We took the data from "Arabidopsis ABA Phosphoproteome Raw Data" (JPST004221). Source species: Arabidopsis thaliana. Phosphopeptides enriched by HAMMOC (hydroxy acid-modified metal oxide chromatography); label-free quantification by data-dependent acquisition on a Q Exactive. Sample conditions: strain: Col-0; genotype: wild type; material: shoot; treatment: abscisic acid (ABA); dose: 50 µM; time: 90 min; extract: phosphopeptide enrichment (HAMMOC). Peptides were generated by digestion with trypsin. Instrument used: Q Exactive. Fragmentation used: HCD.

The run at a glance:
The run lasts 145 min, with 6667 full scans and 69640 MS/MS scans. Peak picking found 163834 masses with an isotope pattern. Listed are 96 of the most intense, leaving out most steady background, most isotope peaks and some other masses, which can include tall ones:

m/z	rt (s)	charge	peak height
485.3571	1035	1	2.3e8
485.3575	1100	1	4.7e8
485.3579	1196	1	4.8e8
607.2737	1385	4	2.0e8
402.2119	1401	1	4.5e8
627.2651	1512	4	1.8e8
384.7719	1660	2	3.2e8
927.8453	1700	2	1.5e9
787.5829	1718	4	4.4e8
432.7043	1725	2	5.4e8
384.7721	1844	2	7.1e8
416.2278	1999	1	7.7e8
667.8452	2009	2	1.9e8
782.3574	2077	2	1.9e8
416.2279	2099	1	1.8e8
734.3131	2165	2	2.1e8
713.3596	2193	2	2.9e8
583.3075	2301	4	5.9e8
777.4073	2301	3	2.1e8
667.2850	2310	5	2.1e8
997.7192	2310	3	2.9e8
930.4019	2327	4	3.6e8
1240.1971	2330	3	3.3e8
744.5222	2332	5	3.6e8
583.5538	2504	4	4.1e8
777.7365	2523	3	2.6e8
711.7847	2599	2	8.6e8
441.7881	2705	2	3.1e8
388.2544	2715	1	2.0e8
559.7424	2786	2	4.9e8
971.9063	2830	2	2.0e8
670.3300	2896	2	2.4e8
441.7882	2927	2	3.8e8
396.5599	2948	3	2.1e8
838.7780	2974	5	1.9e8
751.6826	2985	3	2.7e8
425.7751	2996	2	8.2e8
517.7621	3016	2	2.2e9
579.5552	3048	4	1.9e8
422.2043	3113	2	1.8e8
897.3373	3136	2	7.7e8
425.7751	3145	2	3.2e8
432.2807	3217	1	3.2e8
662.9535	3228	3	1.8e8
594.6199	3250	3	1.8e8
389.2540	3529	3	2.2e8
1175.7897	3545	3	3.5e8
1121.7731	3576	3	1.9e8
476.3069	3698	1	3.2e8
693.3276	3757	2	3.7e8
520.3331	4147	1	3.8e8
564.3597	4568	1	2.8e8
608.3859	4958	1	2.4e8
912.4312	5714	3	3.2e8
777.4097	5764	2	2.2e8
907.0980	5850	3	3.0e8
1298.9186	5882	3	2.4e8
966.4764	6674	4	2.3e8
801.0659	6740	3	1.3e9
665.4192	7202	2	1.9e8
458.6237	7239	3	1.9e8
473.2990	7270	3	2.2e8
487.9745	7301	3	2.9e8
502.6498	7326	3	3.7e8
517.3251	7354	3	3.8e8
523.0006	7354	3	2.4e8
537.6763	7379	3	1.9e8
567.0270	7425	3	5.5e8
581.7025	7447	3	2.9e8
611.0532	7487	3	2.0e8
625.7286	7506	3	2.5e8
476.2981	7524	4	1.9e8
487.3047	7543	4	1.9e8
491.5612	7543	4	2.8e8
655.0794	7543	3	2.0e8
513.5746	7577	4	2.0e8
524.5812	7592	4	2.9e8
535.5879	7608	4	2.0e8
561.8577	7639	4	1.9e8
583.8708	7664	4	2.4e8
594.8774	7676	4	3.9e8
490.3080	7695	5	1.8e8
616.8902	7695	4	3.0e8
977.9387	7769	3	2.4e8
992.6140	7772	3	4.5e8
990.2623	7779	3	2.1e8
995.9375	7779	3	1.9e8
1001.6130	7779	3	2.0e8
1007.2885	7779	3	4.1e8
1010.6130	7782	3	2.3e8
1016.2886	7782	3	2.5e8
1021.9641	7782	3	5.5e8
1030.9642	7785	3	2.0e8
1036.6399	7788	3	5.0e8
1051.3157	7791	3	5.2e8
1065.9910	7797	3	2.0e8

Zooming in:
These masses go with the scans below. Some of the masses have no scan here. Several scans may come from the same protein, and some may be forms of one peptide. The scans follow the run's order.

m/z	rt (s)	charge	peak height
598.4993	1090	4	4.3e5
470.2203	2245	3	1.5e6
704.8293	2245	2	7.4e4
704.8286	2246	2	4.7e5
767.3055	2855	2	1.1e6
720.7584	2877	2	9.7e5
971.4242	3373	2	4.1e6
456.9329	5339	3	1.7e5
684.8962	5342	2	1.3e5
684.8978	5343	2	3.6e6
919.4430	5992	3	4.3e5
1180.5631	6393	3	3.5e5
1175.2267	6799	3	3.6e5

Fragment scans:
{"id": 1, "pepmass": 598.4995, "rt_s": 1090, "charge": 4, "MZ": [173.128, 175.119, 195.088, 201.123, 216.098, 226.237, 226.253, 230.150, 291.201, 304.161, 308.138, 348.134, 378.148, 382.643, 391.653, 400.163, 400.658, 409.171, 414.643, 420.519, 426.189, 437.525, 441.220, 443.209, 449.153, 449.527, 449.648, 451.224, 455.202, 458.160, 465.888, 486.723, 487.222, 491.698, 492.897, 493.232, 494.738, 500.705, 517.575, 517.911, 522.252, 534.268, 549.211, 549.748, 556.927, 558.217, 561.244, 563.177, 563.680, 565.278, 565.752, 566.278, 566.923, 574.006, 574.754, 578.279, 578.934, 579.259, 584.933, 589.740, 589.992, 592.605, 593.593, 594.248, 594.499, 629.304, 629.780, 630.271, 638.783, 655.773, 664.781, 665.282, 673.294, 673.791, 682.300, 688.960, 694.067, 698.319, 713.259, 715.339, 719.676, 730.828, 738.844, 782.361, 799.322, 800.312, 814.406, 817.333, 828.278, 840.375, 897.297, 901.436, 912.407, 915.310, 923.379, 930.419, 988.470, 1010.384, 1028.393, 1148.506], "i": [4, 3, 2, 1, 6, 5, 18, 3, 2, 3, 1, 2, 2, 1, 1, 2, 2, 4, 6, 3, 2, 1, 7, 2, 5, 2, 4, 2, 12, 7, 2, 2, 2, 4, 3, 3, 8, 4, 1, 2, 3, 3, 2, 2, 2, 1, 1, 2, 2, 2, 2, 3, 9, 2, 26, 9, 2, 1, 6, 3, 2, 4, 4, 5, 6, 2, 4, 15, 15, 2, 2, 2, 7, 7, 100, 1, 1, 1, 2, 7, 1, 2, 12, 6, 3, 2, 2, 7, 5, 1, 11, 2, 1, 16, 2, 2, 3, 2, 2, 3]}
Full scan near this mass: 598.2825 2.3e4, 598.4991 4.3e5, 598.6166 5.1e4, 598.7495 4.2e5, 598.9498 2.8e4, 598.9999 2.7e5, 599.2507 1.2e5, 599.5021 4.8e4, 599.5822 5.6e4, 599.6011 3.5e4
Identified fragments: y1 +R 175.119, y2 +E 304.161, y3 +H 441.220, y4 +H 578.279, y5 +H 715.339, y6 +V 814.406, y7 +S 901.436, y7++ 451.224, y8 +S 988.470, y8++ 494.738, y9 +C[+57.0215] 1148.506, y9++ 574.754, y10++ +Q 638.783, y10+++ 426.189, y11++ +S 682.300, y11+++ 455.202, y12++ +I 738.844, y12+++ 492.897, y13++ +S 782.361, b2 +TK 230.150, b7 828.278, b7++ 414.643, b8 +S 915.310, b8++ 458.160, b9 +I 1028.393, b10++ +S 558.217, y5-NH3 698.319, y9-H2O++ 565.752, y10-H2O++ 629.780, y10-NH3++ 630.271, y11-H2O++ 673.294, y11-NH3++ 673.791, b6-H3PO4++ 308.138, b8-H3PO4 817.333, b8-H2O 897.297, b8-H3PO4++ 409.171, b8-H2O++ 449.153, b8-NH3++ 449.648, b9-H3PO4 930.419, b9-H2O 1010.384, b10-H2O++ 549.211, parent-H3PO4++++ 574.006, parent-NH3++++ 594.248, internal SI-CO 173.128, internal SI 201.123, internal SQ 216.098, y12+++ iso1 493.232, parent-NH3++++ iso1 594.499
Peptide: TKS[+79.9663]SDNDSISQC[+57.0215]SSVHHHER
Conf.: low
Alternative assignments: TKSS[+79.9663]DNDSISQC[+57.0215]SSVHHHER [low]
The peaks do not settle the modification site.
From: non-specific serine/threonine protein kinase (At3g59110, Q0WPA7)

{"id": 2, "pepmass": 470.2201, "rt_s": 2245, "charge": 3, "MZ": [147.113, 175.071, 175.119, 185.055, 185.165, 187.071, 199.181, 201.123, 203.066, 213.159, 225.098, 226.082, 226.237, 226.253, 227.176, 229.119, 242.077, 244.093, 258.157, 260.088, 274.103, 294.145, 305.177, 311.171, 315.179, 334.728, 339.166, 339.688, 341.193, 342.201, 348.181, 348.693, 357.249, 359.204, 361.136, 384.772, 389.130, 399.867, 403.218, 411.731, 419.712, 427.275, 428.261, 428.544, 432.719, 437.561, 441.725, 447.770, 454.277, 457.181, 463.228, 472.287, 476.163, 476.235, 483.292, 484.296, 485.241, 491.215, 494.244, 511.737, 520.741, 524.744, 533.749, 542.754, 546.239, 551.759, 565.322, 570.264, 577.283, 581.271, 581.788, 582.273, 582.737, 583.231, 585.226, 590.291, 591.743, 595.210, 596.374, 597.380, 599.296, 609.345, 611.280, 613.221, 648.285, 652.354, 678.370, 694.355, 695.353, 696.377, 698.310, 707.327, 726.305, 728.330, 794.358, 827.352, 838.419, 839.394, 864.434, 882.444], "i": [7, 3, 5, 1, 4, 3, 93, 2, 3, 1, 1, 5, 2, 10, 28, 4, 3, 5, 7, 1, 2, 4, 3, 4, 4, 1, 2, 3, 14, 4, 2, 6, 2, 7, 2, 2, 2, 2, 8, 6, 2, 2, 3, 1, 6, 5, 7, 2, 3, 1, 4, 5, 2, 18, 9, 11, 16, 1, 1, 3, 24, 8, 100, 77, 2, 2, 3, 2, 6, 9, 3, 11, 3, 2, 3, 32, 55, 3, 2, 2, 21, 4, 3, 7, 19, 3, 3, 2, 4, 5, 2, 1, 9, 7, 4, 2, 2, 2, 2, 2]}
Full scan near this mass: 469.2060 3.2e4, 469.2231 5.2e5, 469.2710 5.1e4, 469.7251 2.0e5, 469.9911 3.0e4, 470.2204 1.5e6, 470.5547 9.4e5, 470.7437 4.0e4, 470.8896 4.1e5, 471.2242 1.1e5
Identified fragments: y1 +R 175.119, y3 +TT[+79.9663] 457.181, y4 +I 570.264, y5 +H 707.327, y6 +S 794.358, y10++ 591.743, y11++ +L 648.285, b2 +LL 227.176, b3 +D 342.201, b8 839.394, y2-H3PO4 258.157, y3-H3PO4 359.204, y4-H3PO4 472.287, y5-H3PO4 609.345, y5-H3PO4++ 305.177, y6-H3PO4 696.377, y6-H3PO4++ 348.693, y8-H3PO4 882.444, y8-H3PO4++ 441.725, y9-H3PO4++ 485.241, y10-H3PO4++ 542.754, y10-H2O++ 582.737, y10-NH3++ 583.231, y11-H3PO4++ 599.296, a2 199.181, parent-H3PO4+++ 437.561, internal DS-CO 175.071, internal DS-H2O 185.055, internal GE 187.071, internal LD-CO 201.123, internal DS 203.066, internal SH 225.098, internal LD 229.119, internal DSG-H2O 242.077, internal DSG 260.088, internal SGE 274.103, internal SGES 361.136, internal DSGE 389.130
Peptide: LLDSGESHITT[+79.9663]R
Conf.: high
Alternative assignments: LLDSGESHIT[+79.9663]TR [very low]
The peaks do not settle the modification site.
From: non-specific serine/threonine protein kinase (At3g59110, Q0WPA7)

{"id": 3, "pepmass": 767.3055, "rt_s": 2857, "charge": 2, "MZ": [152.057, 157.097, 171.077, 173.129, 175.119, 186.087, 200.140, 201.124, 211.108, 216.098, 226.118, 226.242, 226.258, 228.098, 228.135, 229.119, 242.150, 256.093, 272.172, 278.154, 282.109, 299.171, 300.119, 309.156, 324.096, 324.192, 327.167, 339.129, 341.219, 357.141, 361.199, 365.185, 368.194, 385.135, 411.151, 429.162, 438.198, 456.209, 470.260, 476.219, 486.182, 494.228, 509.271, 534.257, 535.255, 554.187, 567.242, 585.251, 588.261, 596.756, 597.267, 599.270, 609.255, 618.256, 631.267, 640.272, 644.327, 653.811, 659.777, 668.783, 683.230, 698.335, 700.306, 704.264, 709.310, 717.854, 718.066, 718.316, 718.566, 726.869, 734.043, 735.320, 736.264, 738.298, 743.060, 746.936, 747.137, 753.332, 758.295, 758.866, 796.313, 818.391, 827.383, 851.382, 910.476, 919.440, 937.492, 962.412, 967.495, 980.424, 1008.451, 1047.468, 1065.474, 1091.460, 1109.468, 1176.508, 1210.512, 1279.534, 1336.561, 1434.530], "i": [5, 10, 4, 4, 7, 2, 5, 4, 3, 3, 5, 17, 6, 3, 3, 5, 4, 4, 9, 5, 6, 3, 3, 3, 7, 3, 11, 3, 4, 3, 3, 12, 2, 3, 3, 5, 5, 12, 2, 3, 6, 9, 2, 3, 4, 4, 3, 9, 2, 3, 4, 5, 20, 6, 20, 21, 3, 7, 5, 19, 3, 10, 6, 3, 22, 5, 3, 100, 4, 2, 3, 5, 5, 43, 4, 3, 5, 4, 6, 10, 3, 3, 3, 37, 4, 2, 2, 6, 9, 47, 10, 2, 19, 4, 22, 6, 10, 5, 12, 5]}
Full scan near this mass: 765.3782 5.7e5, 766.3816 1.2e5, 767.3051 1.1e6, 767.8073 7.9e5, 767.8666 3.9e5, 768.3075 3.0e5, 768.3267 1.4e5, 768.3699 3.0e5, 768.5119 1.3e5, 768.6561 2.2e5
Identified fragments: y2 +MK 278.154, y3 +S 365.185, y4 +E 494.228, y5 +D 609.255, y6 +E 738.298, y7 +I 851.382, y8 +E 980.424, y9 +E 1109.468, y10 +T 1210.512, y12 +GS[+79.9663] 1434.530, b2 +VG 157.097, b3 +S[+79.9663] 324.096, b5 +TE 554.187, b6 +E 683.230, b7 +I 796.313, y4-H2O 476.219, y8-H2O 962.412, y9-H2O 1091.460, y10-H2O++ 596.756, y11-H3PO4 1279.534, y11-H3PO4++ 640.272, y12-H3PO4 1336.561, y12-H3PO4++ 668.783, b3-H3PO4 226.118, b4-H3PO4 327.167, b5-H3PO4 456.209, b6-H3PO4 585.251, b7-H3PO4 698.335, b8-H3PO4 827.383, parent-H3PO4++ 718.316, parent-H2O++ 758.295
Peptide: VGS[+79.9663]TEEIEDESMK
Conf.: very high
From: TRUD domain-containing protein (AN1_LOCUS11774, A0A654F5B2)

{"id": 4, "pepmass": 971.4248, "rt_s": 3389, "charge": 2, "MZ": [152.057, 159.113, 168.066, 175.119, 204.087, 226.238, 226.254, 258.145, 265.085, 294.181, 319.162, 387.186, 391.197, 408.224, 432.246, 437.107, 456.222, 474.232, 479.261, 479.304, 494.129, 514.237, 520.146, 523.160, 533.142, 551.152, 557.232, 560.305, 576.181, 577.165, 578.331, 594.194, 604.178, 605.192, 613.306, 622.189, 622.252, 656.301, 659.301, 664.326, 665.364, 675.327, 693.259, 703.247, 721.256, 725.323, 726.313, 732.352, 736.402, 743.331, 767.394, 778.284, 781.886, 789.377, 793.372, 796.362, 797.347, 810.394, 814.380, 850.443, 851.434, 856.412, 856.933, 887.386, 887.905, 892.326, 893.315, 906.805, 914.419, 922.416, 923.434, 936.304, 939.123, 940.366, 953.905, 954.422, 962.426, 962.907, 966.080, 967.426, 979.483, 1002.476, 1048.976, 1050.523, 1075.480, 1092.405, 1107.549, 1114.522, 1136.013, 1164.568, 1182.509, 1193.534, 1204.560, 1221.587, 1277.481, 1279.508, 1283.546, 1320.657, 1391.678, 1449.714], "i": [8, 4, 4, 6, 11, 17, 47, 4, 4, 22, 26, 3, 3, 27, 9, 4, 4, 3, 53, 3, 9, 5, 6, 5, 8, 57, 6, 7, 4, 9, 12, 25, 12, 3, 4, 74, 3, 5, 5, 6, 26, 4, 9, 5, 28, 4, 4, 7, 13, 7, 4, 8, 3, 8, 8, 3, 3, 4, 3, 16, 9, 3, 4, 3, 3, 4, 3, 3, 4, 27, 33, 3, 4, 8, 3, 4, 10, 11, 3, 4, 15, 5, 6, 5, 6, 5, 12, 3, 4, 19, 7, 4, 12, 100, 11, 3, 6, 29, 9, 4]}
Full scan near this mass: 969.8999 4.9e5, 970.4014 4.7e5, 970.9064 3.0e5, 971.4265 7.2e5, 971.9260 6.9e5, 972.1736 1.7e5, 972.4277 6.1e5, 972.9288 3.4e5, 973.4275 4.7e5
Identified fragments: y3 +GDK 319.162, y4 +I 432.246, y5 +Q 560.305, y6 +D 675.327, y7 +G 732.352, y8 +G 789.377, y9 +C[+47.9847] 940.366, y12 +TLE 1283.546, b3 +SGI 258.145, b4 +E 387.186, b7 +SNA 659.301, b10 +TLE 1002.476, b9-NH3 856.412, parent-H2O++ 962.426, parent-NH3++ 962.907
Peptide: SGIESNATLEC[+47.9847]GGDQIGDK
Conf.: low
From: Aldehyde dehydrogenase family 2 member B4, mitochondrial (ALDH2B4, Q9SU63), if the peptide is right

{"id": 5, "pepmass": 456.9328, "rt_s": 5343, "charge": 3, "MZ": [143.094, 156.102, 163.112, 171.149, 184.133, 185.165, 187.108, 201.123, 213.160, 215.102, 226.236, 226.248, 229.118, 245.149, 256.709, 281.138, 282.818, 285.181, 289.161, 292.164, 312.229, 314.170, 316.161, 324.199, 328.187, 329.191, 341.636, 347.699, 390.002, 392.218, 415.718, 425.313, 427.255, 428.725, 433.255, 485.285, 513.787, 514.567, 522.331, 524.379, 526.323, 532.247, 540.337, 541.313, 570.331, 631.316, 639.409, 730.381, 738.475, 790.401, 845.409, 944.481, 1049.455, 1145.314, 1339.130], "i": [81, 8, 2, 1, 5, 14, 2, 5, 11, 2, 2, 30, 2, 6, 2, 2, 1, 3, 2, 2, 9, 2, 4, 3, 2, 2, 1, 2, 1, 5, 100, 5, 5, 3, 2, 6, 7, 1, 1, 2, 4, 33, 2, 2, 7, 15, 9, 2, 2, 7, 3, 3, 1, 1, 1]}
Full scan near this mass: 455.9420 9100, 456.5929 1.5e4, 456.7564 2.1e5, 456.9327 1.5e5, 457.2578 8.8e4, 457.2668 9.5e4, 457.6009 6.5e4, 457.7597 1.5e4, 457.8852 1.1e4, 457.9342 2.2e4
Identified fragments: y2 +NR 289.161, y4 +DQ 532.247, y5 +V 631.316, y5++ 316.161, y6 +V 730.381, y7 +D 845.409, y8 +V 944.481, b2 +LV 213.160, b3 +V 312.229, b4 +I 425.313, b5 +V 524.379, b6 +D 639.409, b7 +V 738.475, a2 185.165, internal VDV 314.170, internal IVD 328.187, internal VIVD 427.255
Peptide: LVVIVDVVDQNR
Conf.: very high
From: Large ribosomal subunit protein eL14y (RPL14B, Q9T043) (or a close relative)

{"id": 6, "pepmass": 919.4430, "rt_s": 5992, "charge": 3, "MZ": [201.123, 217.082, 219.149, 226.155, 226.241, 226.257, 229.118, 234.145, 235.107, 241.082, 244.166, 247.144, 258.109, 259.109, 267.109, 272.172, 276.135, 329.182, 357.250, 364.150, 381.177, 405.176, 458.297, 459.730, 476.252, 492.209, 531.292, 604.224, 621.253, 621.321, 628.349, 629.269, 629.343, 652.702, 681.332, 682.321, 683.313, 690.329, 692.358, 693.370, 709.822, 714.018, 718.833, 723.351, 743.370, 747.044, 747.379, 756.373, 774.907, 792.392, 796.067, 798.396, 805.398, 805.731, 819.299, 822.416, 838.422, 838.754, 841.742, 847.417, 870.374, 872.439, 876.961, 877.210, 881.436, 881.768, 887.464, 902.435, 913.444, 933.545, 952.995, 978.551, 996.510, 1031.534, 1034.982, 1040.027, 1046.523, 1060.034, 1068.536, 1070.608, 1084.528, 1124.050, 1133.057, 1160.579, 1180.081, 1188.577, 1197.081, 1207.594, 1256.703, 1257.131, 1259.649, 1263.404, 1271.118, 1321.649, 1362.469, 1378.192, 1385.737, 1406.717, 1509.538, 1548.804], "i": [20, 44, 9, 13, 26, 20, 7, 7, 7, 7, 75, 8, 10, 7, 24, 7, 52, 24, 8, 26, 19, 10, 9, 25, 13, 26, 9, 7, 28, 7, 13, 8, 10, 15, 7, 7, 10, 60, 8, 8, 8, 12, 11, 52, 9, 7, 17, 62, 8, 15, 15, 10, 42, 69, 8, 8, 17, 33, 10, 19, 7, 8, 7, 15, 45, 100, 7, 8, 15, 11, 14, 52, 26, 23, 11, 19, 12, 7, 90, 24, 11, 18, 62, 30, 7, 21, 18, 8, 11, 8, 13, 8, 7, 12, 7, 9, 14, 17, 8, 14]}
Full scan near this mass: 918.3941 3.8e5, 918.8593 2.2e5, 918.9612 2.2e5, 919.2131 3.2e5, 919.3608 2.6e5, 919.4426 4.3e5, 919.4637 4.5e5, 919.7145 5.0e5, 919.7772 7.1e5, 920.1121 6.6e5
Identified fragments: y2 +PK 244.166, y3 +L 357.250, y4 +T 458.297, y8 933.545, y9 +H 1070.608, y11 +SV 1256.703, y12 +E 1385.737, y12++ 693.370, y13 +Y 1548.804, y13++ 774.907, y16++ +DQL 952.995, y17++ +S 996.510, y18++ +S 1040.027, y19++ +G 1068.536, y20++ +E 1133.057, y21++ +Q 1197.081, y21+++ 798.396, y22+++ +F 847.417, b2 +TD 217.082, b3 +F 364.150, b4 +Q 492.209, b5 +E 621.253, y2-H2O 226.155, y20-H2O++ 1124.050, y21-NH3++ 1188.577, b5-NH3 604.224, parent-H2O+++ 913.444, internal SQI 329.182, internal FQE 405.176, internal SQIF 476.252
Peptide: TDFQEGSSDQLYESVHSQIFTLPK
Conf.: very high
From: Persulfide dioxygenase ETHE1 homolog, mitochondrial (GLY3, Q9C8L4)
Probable co-eluting peptide: HEGSVATIGITDHAQDHLGEVVFVELPEANSSVSK/4 at m/z 918.96, with y2 234.145, b2 267.109, y6 621.321, b7 682.321, y7 692.358, y10 1031.534, y11 1160.579, y12 1259.649, y13 1406.717

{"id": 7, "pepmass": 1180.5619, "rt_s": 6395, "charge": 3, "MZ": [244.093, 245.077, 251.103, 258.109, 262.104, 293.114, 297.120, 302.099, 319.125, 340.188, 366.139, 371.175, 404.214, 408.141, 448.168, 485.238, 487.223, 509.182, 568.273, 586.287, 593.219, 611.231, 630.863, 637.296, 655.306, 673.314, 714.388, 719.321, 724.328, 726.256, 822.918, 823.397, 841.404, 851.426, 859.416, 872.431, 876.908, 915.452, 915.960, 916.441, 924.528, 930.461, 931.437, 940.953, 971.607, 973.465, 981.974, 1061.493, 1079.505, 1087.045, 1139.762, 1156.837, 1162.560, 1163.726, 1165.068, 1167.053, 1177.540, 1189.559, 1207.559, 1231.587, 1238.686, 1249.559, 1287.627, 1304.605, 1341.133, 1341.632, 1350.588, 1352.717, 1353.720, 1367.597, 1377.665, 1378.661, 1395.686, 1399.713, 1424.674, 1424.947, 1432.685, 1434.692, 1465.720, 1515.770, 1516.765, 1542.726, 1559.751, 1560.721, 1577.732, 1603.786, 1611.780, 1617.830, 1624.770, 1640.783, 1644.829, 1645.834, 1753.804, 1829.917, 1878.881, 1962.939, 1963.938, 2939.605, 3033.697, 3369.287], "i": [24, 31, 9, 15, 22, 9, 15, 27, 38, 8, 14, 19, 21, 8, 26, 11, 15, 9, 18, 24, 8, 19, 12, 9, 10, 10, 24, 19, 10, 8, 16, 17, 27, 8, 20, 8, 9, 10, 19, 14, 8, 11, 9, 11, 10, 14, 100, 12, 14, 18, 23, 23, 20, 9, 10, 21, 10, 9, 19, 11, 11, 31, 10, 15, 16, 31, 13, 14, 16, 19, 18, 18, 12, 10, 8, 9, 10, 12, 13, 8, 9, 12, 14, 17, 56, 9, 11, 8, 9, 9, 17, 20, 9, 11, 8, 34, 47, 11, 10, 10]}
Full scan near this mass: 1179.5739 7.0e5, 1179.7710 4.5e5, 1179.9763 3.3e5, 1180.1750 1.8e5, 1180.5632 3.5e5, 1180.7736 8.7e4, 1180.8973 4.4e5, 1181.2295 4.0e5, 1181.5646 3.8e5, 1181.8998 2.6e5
Identified fragments: y2 +QD 262.104, y3 +G 319.125, y4 +E 448.168, y5 +Y 611.231, y6 +D 726.256, y11 1249.559, y12 +K 1377.665, y15++ +EM[+15.9949]V 876.908, y17 +PI 1962.939, y17++ 981.974, y19++ +PI 1087.045, y20++ +C[+57.0215] 1167.053, y23++ +GYQ 1341.133, b2 +EQ 258.109, b4 +LN 485.238, b5 +T 586.287, b6 +S 673.314, b8 +SV 859.416, b9 +G 916.441, b10 +Y 1079.505, b11 +Q 1207.559, b12 +C[+57.0215] 1367.597, b14 +PI 1577.732, y2-H2O 244.093, y2-NH3 245.077, y3-NH3 302.099, y5-H2O 593.219, y17-NH3++ 973.465, b5-H2O 568.273, b6-H2O 655.306, b8-H2O 841.404, b10-H2O 1061.493, b11-H2O 1189.559, b14-NH3 1560.721, internal YE 293.114, internal PIE 340.188, internal C[+57.0215]PI 371.175, internal DYE 408.141, internal PIEM[+15.9949] 487.223, internal GYQC[+57.0215] 509.182, internal PIEM[+15.9949]VK 714.388, y23++ iso1 1341.632, y12 iso1 1378.661, y17 iso1 1963.938
Peptide: EQLNTSSVGYQC[+57.0215]PIPIEM[+15.9949]VKPLAEIDYEGQD
Conf.: very high
From: T20H2.2 protein (T20H2.2, Q9LNU5)

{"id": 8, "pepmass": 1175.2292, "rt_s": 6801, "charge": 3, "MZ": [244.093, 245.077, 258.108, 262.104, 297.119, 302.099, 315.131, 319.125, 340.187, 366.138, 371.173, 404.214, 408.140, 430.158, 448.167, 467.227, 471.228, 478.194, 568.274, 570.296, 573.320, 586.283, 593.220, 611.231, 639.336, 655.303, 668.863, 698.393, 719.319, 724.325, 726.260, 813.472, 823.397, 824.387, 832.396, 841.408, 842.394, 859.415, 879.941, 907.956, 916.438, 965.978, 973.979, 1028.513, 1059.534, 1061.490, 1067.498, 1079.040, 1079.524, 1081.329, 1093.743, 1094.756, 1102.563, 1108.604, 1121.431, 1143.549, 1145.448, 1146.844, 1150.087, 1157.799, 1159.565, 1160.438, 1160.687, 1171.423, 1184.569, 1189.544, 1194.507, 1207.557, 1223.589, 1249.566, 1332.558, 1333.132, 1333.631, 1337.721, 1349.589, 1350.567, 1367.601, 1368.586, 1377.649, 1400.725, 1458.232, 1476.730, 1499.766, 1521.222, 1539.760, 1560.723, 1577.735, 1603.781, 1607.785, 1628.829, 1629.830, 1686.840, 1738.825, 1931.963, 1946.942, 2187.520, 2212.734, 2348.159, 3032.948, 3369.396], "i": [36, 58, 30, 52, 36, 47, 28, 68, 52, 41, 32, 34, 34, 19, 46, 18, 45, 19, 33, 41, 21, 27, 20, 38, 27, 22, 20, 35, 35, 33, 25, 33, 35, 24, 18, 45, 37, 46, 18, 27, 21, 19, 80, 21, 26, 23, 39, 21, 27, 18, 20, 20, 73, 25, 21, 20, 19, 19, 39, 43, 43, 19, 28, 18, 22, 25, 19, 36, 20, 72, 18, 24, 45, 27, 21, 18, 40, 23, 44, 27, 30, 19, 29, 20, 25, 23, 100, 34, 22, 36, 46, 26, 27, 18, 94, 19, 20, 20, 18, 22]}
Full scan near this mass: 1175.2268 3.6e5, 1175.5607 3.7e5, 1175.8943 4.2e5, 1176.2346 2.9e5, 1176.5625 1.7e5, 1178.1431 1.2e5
Compared with scan 7, this peptide measures about 16.00 Da lighter. The peaks in common include that scan's b14, y2, y3, y4, y5, y6, y11 and y12. Shifted by that mass, divided by the ion's charge: scan 7's y17 to 1946.942, y17++ to 973.979, y19++ to 1079.040, y23++ to 1333.132.
Identified fragments: y2 +QD 262.104, y3 +G 319.125, y4 +E 448.167, y5 +Y 611.231, y6 +D 726.260, y11 1249.566, y12 +K 1377.649, y13 +V 1476.730, y14 +M 1607.785, y17 +PIE 1946.942, y17++ 973.979, y19++ +PI 1079.040, y23++ 1333.132, b2 +EQ 258.108, b5 +LNT 586.283, b8 +SSV 859.415, b9 +G 916.438, b11 +YQ 1207.557, b12 +C[+57.0215] 1367.601, b14 +PI 1577.735, y2-H2O 244.093, y2-NH3 245.077, y3-NH3 302.099, y4-H2O 430.158, y5-H2O 593.220, b4-H2O 467.227, b5-H2O 568.274, b6-H2O 655.303, b8-H2O 841.408, b8-NH3 842.394, b10-H2O 1061.490, b11-H2O 1189.544, b12-H2O 1349.589, b12-NH3 1350.567, internal EGQ-H2O 297.119, internal EGQ 315.131, internal PIE 340.187, internal C[+57.0215]PI 371.173, internal DYE 408.140, internal PIEM 471.228, internal YEGQ 478.194, internal PIEMV 570.296, internal PLAEID 639.336, internal PIEMVK 698.393, y23++ iso1 1333.631
Peptide: EQLNTSSVGYQC[+57.0215]PIPIEMVKPLAEIDYEGQD
Conf.: very high
From: T20H2.2 protein (T20H2.2, Q9LNU5)

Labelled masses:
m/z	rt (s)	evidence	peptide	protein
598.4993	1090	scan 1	TKS[+79.9663]SDNDSISQC[+57.0215]SSVHHHER (site uncertain)	non-specific serine/threonine protein kinase (Q0WPA7)
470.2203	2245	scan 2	LLDSGESHITT[+79.9663]R (site uncertain)	non-specific serine/threonine protein kinase (Q0WPA7)
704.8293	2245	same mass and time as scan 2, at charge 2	LLDSGESHITT[+79.9663]R (site uncertain)	non-specific serine/threonine protein kinase (Q0WPA7)
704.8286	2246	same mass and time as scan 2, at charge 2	LLDSGESHITT[+79.9663]R (site uncertain)	non-specific serine/threonine protein kinase (Q0WPA7)
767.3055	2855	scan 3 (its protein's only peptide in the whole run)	VGS[+79.9663]TEEIEDESMK	TRUD domain-containing protein (A0A654F5B2) (rests on one peptide)
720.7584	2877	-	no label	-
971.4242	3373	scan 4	SGIESNATLEC[+47.9847]GGDQIGDK (only a guess)	ALDH2B4, if the peptide is right
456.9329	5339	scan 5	LVVIVDVVDQNR	RPL14B (or a close relative)
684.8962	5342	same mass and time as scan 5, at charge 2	LVVIVDVVDQNR	RPL14B (or a close relative)
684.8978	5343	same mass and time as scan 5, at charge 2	LVVIVDVVDQNR	RPL14B (or a close relative)
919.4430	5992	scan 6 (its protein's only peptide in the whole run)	TDFQEGSSDQLYESVHSQIFTLPK	GLY3 (rests on one peptide)
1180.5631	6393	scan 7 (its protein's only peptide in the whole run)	EQLNTSSVGYQC[+57.0215]PIPIEM[+15.9949]VKPLAEIDYEGQD	T20H2.2 (rests on one peptide)
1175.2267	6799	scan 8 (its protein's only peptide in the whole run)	EQLNTSSVGYQC[+57.0215]PIPIEMVKPLAEIDYEGQD	T20H2.2 (rests on one peptide)

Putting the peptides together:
- Scans 1 and 2: 2 peptides of non-specific serine/threonine protein kinase (At3g59110, Q0WPA7). These scans cover residues 112-131 and 340-351 of its 512 residues.